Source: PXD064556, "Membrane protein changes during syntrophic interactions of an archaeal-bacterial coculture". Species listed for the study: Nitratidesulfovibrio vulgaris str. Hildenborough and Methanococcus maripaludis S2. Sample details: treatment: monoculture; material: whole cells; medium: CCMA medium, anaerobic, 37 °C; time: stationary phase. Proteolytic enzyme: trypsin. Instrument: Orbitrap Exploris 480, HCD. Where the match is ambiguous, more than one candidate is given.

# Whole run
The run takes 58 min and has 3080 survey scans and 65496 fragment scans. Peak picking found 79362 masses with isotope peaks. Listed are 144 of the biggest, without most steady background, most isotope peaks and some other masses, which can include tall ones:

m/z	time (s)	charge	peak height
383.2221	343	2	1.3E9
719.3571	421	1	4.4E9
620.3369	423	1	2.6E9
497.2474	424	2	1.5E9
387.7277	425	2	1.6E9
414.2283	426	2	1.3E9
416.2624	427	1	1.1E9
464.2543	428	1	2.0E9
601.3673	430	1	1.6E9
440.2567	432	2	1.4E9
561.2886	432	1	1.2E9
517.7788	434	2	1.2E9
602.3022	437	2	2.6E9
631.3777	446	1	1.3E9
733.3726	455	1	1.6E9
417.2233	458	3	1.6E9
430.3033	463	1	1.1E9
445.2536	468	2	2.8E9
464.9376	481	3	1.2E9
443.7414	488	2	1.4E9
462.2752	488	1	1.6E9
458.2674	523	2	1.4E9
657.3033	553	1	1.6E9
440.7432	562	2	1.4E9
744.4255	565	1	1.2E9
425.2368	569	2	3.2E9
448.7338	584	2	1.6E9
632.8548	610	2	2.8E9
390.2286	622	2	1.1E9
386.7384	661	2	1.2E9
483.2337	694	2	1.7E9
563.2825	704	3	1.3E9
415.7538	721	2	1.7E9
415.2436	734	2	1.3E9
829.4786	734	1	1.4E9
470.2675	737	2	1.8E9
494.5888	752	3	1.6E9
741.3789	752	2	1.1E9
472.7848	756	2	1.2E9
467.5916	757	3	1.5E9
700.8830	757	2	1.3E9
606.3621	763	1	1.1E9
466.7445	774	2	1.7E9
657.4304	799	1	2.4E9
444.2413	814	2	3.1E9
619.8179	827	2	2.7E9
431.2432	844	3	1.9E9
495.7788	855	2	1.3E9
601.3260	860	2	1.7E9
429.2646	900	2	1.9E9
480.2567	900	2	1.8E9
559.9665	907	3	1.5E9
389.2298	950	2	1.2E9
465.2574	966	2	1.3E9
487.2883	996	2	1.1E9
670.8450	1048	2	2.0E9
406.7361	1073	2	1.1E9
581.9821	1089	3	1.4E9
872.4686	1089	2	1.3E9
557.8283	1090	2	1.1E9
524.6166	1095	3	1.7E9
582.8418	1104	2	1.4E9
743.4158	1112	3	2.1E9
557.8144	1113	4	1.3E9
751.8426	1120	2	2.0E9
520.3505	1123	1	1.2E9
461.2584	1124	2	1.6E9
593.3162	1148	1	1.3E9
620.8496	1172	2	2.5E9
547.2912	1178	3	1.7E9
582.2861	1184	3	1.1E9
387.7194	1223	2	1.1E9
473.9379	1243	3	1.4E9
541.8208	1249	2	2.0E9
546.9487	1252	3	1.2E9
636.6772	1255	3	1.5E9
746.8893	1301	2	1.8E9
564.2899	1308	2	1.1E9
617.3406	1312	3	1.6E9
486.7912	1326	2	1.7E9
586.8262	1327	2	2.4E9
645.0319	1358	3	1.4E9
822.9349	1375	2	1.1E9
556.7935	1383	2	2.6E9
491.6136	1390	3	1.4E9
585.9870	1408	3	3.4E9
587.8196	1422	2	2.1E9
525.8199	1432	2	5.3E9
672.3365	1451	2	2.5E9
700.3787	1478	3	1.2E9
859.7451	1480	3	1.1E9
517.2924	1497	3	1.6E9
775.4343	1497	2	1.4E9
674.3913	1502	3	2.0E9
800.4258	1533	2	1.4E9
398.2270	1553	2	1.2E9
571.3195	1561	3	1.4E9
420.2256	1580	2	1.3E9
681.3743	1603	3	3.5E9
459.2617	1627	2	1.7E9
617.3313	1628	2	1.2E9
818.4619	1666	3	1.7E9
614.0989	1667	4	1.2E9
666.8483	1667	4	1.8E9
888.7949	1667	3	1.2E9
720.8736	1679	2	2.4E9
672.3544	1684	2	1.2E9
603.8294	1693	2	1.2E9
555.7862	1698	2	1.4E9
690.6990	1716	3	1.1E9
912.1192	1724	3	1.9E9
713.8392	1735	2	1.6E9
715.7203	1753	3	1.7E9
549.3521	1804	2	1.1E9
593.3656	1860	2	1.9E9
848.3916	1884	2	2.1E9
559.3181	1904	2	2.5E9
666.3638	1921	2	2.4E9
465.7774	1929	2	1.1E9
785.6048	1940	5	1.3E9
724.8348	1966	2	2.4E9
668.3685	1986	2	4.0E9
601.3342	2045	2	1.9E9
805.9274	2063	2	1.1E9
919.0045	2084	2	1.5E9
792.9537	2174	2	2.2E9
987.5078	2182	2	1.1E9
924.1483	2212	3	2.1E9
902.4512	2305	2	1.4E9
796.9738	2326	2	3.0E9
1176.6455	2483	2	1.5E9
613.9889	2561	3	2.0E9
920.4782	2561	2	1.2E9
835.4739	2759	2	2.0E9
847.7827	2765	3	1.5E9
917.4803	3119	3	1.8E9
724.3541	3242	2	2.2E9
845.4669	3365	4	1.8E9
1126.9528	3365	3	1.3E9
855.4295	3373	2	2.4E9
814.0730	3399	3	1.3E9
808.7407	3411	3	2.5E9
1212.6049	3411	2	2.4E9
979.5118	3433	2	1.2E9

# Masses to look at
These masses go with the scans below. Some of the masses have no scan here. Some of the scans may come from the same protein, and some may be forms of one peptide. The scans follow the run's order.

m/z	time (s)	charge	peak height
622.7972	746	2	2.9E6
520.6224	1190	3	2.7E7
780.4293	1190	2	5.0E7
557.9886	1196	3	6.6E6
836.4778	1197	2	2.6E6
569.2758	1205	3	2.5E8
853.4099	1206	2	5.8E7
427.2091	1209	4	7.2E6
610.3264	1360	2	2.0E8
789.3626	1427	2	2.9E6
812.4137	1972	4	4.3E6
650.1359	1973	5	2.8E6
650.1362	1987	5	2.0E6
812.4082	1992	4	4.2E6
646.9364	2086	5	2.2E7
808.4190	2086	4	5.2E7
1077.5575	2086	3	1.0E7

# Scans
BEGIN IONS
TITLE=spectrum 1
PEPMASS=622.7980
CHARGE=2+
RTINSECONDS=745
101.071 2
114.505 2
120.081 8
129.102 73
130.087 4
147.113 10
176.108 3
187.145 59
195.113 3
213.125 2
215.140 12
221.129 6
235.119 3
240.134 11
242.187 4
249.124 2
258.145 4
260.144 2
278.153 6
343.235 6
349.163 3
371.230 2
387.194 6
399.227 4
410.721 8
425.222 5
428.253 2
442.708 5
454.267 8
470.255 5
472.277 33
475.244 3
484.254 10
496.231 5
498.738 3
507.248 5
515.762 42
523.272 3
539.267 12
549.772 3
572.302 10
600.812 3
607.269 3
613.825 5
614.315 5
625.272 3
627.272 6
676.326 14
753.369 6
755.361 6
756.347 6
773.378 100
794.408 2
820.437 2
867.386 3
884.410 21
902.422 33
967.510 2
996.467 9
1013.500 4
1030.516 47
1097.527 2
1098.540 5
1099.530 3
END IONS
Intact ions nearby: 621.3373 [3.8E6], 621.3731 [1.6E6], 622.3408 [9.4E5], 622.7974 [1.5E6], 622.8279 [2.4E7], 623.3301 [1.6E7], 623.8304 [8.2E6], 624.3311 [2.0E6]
Best hit: FTSDFEENKK
Reliability: toss-up, 50%
Source protein: Small ribosomal subunit protein eS17 (rps17e, Q6LZP7), if the peptide is right
Annotation: y1 147.113; y6 794.408; y8 996.467; y8^2 498.738; b2 249.124; y1-18 129.102; y1-17 130.087; a2 221.129; imm F 120.081
Apparently also in the isolation window: TLKEPHNFMK [z=2] - b2 215.140; y2 278.153; b3 343.235; y3 425.222; b4 472.277; y4 539.267; y5 676.326; y6 773.378; b7 820.437; y7 902.422; b8 967.510; y8 1030.516; b9 1098.540

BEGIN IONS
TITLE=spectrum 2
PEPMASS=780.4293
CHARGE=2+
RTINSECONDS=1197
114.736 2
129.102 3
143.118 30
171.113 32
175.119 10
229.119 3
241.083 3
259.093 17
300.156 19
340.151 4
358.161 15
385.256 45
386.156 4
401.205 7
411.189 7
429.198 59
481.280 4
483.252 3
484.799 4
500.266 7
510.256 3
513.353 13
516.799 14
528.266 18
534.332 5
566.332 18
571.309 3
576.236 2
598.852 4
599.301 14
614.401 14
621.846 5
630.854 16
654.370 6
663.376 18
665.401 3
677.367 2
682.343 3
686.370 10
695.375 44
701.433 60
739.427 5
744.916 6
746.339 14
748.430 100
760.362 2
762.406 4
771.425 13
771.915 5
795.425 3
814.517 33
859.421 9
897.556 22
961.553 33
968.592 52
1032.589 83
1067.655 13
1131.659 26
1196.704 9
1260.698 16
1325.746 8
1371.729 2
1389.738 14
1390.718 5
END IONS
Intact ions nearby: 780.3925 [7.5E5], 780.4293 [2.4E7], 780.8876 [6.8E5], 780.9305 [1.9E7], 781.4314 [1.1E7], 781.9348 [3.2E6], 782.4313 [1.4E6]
Best hit: AVEEVAM(ox)ISTKPLR
Reliability: near certain, 99%
Source protein: Small ribosomal subunit protein eS17 (rps17e, Q6LZP7)
Annotation: y1 175.119; y3 385.256; y4 513.353; y5 614.401; y6 701.433; y7 814.517; y8 961.553; y8^2 481.280; y9 1032.589; y9^2 516.799; y10 1131.659; y10^2 566.332; y11 1260.698; y11^2 630.854; y12 1389.738; y12^2 695.375; y13^2 744.916; b2 171.113; b3 300.156; b4 429.198; b5 528.266; b6 599.301; b7 746.339; b8 859.421; y8-64 897.556; y9-64 968.592; y9-64^2 484.799; y10-64 1067.655; y10-64^2 534.332; y11-64 1196.704; y11-64^2 598.852; y11-18^2 621.846; y12-64 1325.746; y12-18 1371.729; y12-64^2 663.376; y12-18^2 686.370; b4-18 411.189; b5-18 510.256; b7-64 682.343; b8-64 795.425; a2 143.118; a4 401.205; a6 571.309; prec-64^2 748.430; prec-18^2 771.425; prec-17^2 771.915; int(VE) 229.119; int(EE-18) 241.083; int(EE) 259.093; int(VEE-18) 340.151; int(VEE) 358.161

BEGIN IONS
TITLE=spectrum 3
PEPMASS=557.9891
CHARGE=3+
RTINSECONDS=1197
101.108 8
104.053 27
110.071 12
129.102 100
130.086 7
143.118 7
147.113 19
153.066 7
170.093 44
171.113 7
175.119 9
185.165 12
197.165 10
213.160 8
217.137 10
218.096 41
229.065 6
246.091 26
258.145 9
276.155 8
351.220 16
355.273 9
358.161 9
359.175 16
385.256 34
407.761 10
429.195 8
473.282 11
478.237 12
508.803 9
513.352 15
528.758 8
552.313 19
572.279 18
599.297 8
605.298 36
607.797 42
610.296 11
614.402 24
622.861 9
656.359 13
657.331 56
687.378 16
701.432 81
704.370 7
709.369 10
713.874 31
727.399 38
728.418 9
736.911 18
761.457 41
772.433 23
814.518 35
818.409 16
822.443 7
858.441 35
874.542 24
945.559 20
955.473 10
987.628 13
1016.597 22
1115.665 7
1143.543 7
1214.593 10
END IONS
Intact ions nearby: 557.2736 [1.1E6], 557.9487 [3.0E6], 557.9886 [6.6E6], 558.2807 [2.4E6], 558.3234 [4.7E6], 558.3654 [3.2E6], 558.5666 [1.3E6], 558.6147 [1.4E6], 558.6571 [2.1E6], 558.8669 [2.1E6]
Compared with scan 2, this peptide measures about 112.10 Da heavier. Shared peaks include that scan's y1, y3, y4, y5, y6 and y7. Moved by the same mass: that scan's b7 to 858.441 (b8 here).
Best hit: KAVEEVAMISTKPLR
Reliability: near certain, 99%
Source protein: Small ribosomal subunit protein eS17 (rps17e, Q6LZP7)
Annotation: y1 175.119; y3 385.256; y4 513.352; y5 614.402; y6 701.432; y6^2 351.220; y7 814.518; y7^2 407.761; y8 945.559; y8^2 473.282; y9 1016.597; y9^2 508.803; y10 1115.665; y11^2 622.861; y12^2 687.378; y13^2 736.911; y14^2 772.433; b6 656.359; b7 727.399; b8 858.441; a1 101.108; prec-17^3 552.313; int(VEE) 358.161; imm M 104.053
Apparently also in the isolation window: KLLPIKFEK [z=2] - y1 147.113; y2 276.155; b3 355.273; y6 761.457; y7 874.542; y8 987.628

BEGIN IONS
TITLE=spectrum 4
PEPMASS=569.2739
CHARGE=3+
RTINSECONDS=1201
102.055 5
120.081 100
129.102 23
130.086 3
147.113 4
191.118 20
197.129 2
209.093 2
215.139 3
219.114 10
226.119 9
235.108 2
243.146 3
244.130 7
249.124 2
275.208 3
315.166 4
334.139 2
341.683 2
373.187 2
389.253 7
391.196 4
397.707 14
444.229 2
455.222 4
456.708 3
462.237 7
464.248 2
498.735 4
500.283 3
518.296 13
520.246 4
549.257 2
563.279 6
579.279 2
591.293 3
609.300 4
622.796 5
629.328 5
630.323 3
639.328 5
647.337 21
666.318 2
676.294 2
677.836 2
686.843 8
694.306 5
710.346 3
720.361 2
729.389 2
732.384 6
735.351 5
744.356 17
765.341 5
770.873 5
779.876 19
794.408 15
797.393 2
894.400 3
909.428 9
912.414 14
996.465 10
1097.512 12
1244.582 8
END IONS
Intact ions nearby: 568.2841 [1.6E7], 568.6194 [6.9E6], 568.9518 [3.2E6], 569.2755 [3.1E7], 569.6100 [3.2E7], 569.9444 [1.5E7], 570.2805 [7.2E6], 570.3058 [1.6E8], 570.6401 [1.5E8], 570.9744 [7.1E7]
Best hit: FADKFTSDFEENKK
Reliability: near certain, 99%
Source protein: Small ribosomal subunit protein eS17 (rps17e, Q6LZP7)
Annotation: y1 147.113; y2 275.208; y3 389.253; y4 518.296; y5 647.337; y6 794.408; y6^2 397.707; y7 909.428; y7^2 455.222; y8 996.465; y8^2 498.735; y9 1097.512; y9^2 549.257; y10 1244.582; y10^2 622.796; y11^2 686.843; y12^2 744.356; y13^2 779.876; b2 219.114; b3 334.139; b4 462.237; b5 609.300; b6 710.346; b7 797.393; b8 912.414; b8^2 456.708; y1-18 129.102; y1-17 130.086; y4-18 500.283; y5-18 629.328; y5-18^2 315.166; y11-18^2 677.836; y12-18^2 735.351; y13-18^2 770.873; b4-18 444.229; b5-18 591.293; b8-18 894.400; a2 191.118; prec-18^3 563.279; int(NK) 243.146; int(DK) 244.130; int(FT) 249.124; int(DKF) 391.196; imm E 102.055; imm F 120.081

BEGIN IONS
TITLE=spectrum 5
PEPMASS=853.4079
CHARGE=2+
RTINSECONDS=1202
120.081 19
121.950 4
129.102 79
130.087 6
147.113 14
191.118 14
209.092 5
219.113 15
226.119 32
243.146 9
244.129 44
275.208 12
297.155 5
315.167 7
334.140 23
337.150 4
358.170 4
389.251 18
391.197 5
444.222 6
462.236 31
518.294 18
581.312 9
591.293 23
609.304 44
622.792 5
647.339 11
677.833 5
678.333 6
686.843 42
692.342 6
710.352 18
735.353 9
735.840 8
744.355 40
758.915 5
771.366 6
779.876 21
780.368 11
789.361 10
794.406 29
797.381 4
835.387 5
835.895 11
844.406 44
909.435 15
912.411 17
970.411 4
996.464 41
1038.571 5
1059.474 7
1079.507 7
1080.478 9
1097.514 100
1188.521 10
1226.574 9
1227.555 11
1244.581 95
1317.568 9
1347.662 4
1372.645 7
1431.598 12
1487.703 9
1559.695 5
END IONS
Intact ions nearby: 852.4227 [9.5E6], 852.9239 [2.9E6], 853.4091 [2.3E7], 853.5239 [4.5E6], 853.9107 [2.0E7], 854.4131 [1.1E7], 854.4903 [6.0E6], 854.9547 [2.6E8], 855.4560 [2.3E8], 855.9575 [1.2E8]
Same neutral mass as scan 4, in a different charge state and at about the same time. Shared peaks include scan 4's y7, y8, y9, y10, y10^2, y11^2, y12^2 and y13^2.
Best hit: FADKFTSDFEENKK
Reliability: near certain, 99%
Source protein: Small ribosomal subunit protein eS17 (rps17e, Q6LZP7)
Annotation: y1 147.113; y2 275.208; y3 389.251; y4 518.294; y5 647.339; y6 794.406; y7 909.435; y8 996.464; y9 1097.514; y10 1244.581; y10^2 622.792; y11^2 686.843; y12 1487.703; y12^2 744.355; y13^2 779.876; b2 219.113; b3 334.140; b4 462.236; b5 609.304; b6 710.352; b7 797.381; b8 912.411; b9 1059.474; b10 1188.521; b11 1317.568; b12 1431.598; b13 1559.695; y1-18 129.102; y1-17 130.087; y9-18 1079.507; y9-17 1080.478; y10-18 1226.574; y10-17 1227.555; y11-18^2 677.833; y11-17^2 678.333; y12-18^2 735.353; y12-17^2 735.840; y13-17^2 771.366; b4-18 444.222; b5-18 591.293; b6-18 692.342; a2 191.118; a5 581.312; prec-18^2 844.406; int(NK) 243.146; int(DK) 244.129; int(ADK) 315.167; int(DKF) 391.197; imm F 120.081

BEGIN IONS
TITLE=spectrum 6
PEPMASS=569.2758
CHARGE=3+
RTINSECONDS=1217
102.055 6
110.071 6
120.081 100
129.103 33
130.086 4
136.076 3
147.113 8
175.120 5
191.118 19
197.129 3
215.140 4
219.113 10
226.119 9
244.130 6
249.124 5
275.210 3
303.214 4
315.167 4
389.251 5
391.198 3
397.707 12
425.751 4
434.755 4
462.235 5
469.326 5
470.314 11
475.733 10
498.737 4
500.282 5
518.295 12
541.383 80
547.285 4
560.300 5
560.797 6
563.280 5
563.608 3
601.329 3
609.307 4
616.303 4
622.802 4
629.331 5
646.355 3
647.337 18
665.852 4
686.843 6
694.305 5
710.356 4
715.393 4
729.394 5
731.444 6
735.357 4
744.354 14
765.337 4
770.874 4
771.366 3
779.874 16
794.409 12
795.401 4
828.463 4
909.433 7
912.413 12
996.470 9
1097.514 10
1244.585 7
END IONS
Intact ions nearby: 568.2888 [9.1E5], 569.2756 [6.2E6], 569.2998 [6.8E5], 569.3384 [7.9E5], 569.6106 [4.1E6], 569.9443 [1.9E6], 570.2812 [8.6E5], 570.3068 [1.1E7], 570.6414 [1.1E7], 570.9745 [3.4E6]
Same neutral mass as scan 5, in a different charge state and at about the same time. The peaks in common include scan 5's y7, y8, y9, y10, y10^2, y11^2, y12^2 and y13^2.
Best hit: FADKFTSDFEENKK
Reliability: near certain, 99%
Source protein: Small ribosomal subunit protein eS17 (rps17e, Q6LZP7)
Annotation: y1 147.113; y2 275.210; y3 389.251; y4 518.295; y5 647.337; y6 794.409; y6^2 397.707; y7 909.433; y8 996.470; y8^2 498.737; y9 1097.514; y10 1244.585; y10^2 622.802; y11^2 686.843; y12^2 744.354; y13^2 779.874; b2 219.113; b4 462.235; b5 609.307; b6 710.356; b8 912.413; y1-18 129.103; y1-17 130.086; y4-18 500.282; y5-18 629.331; y5-18^2 315.167; y12-18^2 735.357; y13-18^2 770.874; y13-17^2 771.366; a2 191.118; int(DK) 244.130; int(FT) 249.124; int(DKF) 391.198; imm E 102.055; imm F 120.081

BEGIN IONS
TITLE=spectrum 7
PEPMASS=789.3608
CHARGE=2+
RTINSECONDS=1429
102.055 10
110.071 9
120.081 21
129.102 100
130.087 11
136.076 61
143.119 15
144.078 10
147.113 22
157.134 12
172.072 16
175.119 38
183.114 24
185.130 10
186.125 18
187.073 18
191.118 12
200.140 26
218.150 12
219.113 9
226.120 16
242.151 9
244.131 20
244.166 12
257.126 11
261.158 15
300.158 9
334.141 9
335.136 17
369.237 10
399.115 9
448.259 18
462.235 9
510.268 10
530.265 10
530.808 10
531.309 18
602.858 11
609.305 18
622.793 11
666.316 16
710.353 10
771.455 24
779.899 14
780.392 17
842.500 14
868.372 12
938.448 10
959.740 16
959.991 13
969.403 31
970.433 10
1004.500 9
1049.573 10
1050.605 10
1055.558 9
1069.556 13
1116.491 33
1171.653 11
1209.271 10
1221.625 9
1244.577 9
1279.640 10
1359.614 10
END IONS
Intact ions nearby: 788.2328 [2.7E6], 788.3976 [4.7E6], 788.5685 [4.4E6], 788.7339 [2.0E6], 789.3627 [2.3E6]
Relative to scan 4, this peptide measures about 128.09 Da lighter. Shared peaks include that scan's b2, b3, b4, b5, b6 and y1. Shifted by that mass, divided by the ion's charge: scan 4's y3 to 261.158 (y2 here), y6 to 666.316 (y5 here), y8 to 868.372 (y7 here), y10 to 1116.491 (y9 here), y11^2 to 622.793 (y10^2 here).
Best hit: FADKFTSDFEENK
Reliability: near certain, 99%
Source protein: Small ribosomal subunit protein eS17 (rps17e, Q6LZP7)
Annotation: y1 147.113; y2 261.158; y5 666.316; y7 868.372; y9 1116.491; y10 1244.577; y10^2 622.793; y11 1359.614; b2 219.113; b3 334.141; b4 462.235; b5 609.305; b6 710.353; y1-18 129.102; y1-17 130.087; y2-17 244.131; a2 191.118; imm E 102.055; imm F 120.081

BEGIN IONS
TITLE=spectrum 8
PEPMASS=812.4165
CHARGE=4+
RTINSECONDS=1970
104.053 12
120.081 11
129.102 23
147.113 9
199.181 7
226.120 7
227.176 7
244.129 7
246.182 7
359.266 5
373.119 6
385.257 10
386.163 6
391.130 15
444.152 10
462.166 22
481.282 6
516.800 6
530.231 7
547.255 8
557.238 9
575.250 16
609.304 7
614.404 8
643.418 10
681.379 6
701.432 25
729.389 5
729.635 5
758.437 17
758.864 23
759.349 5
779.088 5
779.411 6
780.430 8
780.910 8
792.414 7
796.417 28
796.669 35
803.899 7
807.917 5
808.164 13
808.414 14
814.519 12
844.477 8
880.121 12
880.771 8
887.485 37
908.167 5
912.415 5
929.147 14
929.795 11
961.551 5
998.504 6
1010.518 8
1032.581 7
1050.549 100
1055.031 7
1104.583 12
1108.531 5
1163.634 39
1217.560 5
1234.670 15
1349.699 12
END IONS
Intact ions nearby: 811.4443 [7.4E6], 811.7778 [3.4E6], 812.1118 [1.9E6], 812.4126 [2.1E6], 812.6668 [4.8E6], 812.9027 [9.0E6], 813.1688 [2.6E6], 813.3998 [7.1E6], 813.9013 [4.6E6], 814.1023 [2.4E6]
Against scan 2, the neutral mass is about 1686.79 Da heavier. Recurring here: that scan's y3, y5, y6, y7, y8, y8^2, y9 and y9^2.
Best hit: FADKFTSDFEENKKAVEEVAM(ox)ISTKPLR
Reliability: very likely, 90%
Source protein: Small ribosomal subunit protein eS17 (rps17e, Q6LZP7)
Annotation: y3 385.257; y5 614.404; y6 701.432; y7 814.519; y8 961.551; y8^2 481.282; y9 1032.581; y9^2 516.800; y14^2 780.430; y15^2 844.477; y20^3 779.088; y23^3 880.121; y24^3 929.147; b5 609.304; b8 912.415; prec-64^4 796.417; prec-18^4 807.917; prec-17^4 808.164; imm M 104.053; imm F 120.081; prec-64^4+i 796.669; prec-17^4+i 808.414

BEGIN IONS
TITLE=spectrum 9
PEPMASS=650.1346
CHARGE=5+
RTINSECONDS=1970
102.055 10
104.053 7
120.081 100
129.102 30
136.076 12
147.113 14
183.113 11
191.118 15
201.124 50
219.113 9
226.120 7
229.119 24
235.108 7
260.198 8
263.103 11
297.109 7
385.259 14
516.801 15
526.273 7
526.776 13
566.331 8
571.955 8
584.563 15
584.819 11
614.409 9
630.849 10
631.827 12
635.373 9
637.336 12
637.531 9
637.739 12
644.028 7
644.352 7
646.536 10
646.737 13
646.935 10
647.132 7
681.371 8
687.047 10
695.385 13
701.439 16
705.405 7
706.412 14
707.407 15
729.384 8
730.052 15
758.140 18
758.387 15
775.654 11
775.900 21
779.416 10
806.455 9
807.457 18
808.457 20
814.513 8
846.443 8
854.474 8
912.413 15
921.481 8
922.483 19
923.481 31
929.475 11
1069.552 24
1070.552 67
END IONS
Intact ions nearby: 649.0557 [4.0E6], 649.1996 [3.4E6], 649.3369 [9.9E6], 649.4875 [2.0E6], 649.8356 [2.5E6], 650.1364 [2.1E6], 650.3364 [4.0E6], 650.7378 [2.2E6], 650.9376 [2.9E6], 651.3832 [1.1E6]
The same neutral mass as scan 8, at another charge and at about the same time. The peaks in common include that scan's b8, y3, y5, y6, y7 and y9^2.
Best hit: FADKFTSDFEENKKAVEEVAM(ox)ISTKPLR
Reliability: near certain, 99%
Source protein: Small ribosomal subunit protein eS17 (rps17e, Q6LZP7)
Annotation: y3 385.259; y5 614.409; y6 701.439; y7 814.513; y9^2 516.801; y10^2 566.331; y11^2 630.849; y12^2 695.385; y17^3 644.028; y18^3 687.047; y19^3 730.052; y22^3 846.443; b2 219.113; b8 912.413; a2 191.118; prec-64^5 637.336; prec-18^5 646.536; prec-17^5 646.737; imm E 102.055; imm M 104.053; imm F 120.081; prec-64^5+i 637.531; prec-17^5+i 646.935; prec-17^5+2i 647.132

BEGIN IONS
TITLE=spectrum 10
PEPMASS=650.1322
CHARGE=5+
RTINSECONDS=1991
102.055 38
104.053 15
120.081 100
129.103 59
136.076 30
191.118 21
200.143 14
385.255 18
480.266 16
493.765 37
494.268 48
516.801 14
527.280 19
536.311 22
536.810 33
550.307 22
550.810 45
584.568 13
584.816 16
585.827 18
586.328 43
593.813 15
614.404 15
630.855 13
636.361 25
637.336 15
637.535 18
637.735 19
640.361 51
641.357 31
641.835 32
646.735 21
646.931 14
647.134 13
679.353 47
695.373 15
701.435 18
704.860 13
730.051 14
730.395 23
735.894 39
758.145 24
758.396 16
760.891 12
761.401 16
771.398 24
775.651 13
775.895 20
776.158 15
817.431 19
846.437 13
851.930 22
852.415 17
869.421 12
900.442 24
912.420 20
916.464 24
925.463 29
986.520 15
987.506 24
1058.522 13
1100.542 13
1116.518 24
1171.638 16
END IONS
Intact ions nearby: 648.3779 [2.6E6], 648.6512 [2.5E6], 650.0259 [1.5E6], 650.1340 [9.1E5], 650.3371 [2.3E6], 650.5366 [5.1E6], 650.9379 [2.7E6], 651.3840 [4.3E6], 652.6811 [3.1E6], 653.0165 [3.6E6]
The same precursor as scan 9 and at about the same time. Shared peaks include scan 9's y3, y5, y6, y9^2, y11^2, y12^2, y19^3 and y22^3.
Best hit: FADKFTSDFEENKKAVEEVAM(ox)ISTKPLR
Reliability: very likely, 90%
Source protein: Small ribosomal subunit protein eS17 (rps17e, Q6LZP7)
Annotation: y3 385.255; y5 614.404; y6 701.435; y9^2 516.801; y11^2 630.855; y12^2 695.373; y19^3 730.051; y21^3 817.431; y22^3 846.437; b8 912.420; b18^2 1058.522; y13-18^2 735.894; a2 191.118; prec-64^5 637.336; prec-17^5 646.735; imm E 102.055; imm M 104.053; imm F 120.081; prec-64^5+i 637.535; prec-64^5+2i 637.735; prec-17^5+i 646.931; prec-17^5+2i 647.134

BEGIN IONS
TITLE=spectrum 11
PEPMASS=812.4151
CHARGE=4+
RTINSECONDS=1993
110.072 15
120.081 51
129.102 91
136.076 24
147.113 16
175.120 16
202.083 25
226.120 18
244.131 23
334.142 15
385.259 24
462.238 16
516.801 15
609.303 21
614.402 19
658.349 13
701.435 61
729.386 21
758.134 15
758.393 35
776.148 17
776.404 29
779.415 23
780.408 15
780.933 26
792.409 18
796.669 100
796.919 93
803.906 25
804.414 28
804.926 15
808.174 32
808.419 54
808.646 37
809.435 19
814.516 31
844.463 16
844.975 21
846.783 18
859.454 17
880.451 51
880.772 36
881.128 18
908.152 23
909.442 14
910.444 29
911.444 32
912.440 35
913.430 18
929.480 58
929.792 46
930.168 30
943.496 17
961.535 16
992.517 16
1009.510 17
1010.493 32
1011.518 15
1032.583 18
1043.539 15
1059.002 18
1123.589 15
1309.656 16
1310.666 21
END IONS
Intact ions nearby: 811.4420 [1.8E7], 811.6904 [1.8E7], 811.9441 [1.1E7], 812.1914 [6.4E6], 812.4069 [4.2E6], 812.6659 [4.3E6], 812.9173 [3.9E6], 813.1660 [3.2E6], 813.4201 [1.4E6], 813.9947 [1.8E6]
Same neutral mass as scan 9, in a different charge state and at about the same time. Shared peaks include that scan's y3, y5, y6, y7 and y9^2.
Best hit: FADKFTSDFEENKKAVEEVAM(ox)ISTKPLR
Reliability: very likely, 90%
Source protein: Small ribosomal subunit protein eS17 (rps17e, Q6LZP7)
Annotation: y1 175.120; y3 385.259; y5 614.402; y6 701.435; y7 814.516; y9 1032.583; y9^2 516.801; b3 334.142; b4 462.238; b5 609.303; y23-18^2 1310.666; prec-17^4 808.174; imm F 120.081; prec-17^4+i 808.419

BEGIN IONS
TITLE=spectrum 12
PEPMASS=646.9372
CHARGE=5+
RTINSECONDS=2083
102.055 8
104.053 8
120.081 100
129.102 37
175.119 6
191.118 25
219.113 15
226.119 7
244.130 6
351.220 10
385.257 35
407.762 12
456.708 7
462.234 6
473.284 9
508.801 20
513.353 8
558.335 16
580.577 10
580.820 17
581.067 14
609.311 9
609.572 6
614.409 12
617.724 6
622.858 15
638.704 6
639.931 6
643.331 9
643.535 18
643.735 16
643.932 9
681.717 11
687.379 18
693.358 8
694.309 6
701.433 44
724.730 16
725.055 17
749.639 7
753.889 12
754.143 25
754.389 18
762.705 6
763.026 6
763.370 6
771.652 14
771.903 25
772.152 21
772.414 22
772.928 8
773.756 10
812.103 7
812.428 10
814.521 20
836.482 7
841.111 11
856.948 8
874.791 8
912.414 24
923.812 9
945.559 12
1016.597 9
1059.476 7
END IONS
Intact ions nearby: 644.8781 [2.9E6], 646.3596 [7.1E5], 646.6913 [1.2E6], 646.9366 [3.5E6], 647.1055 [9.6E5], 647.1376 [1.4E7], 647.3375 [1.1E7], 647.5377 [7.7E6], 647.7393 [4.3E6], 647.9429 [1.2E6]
Against scan 10, this peptide measures about 15.98 Da lighter. The peaks in common include that scan's b8, y3, y5 and y6. Shifted by that mass, divided by the ion's charge: that scan's y9^2 to 508.801, y11^2 to 622.858, y12^2 to 687.379, y19^3 to 724.730, y21^3 to 812.103.
Best hit: FADKFTSDFEENKKAVEEVAMISTKPLR
Reliability: near certain, 99%
Source protein: Small ribosomal subunit protein eS17 (rps17e, Q6LZP7)
Annotation: y1 175.119; y3 385.257; y4 513.353; y5 614.409; y6 701.433; y6^2 351.220; y7 814.521; y7^2 407.762; y8 945.559; y8^2 473.284; y9 1016.597; y9^2 508.801; y10^2 558.335; y11^2 622.858; y12^2 687.379; y15^2 836.482; y17^3 638.704; y18^3 681.717; y19^3 724.730; y20^3 773.756; y21^3 812.103; y22^3 841.111; y23^3 874.791; y24^3 923.812; b2 219.113; b4 462.234; b5 609.311; b8 912.414; b8^2 456.708; b9 1059.476; b20^3 762.705; a2 191.118; prec-18^5 643.331; prec-17^5 643.535; int(DK) 244.130; imm E 102.055; imm M 104.053; imm F 120.081; prec-17^5+i 643.735; prec-17^5+2i 643.932

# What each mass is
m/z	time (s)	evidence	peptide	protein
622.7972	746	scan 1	FTSDFEENKK (uncertain)	rps17e, if the peptide is right
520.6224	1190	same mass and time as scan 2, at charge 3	AVEEVAM(ox)ISTKPLR	rps17e
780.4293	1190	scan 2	AVEEVAM(ox)ISTKPLR	rps17e
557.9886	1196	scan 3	KAVEEVAMISTKPLR	rps17e
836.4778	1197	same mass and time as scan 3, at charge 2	KAVEEVAMISTKPLR	rps17e
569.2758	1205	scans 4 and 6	FADKFTSDFEENKK	rps17e
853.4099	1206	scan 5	FADKFTSDFEENKK	rps17e
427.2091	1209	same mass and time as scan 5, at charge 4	FADKFTSDFEENKK	rps17e
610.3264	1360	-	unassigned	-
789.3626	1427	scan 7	FADKFTSDFEENK	rps17e
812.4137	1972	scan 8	FADKFTSDFEENKKAVEEVAM(ox)ISTKPLR	rps17e
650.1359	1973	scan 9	FADKFTSDFEENKKAVEEVAM(ox)ISTKPLR	rps17e
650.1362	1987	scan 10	FADKFTSDFEENKKAVEEVAM(ox)ISTKPLR	rps17e
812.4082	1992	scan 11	FADKFTSDFEENKKAVEEVAM(ox)ISTKPLR	rps17e
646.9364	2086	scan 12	FADKFTSDFEENKKAVEEVAMISTKPLR	rps17e
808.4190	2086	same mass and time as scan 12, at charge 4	FADKFTSDFEENKKAVEEVAMISTKPLR	rps17e
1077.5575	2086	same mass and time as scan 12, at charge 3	FADKFTSDFEENKKAVEEVAMISTKPLR	rps17e

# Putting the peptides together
- Scans 2, 3, 4, 5, 6, 7, 8, 9, 10, 11 and 12: 5 peptides of Small ribosomal subunit protein eS17 (rps17e, Q6LZP7). These scans cover residues 20-47 of its 63 residues. Scan 1 may belong here too.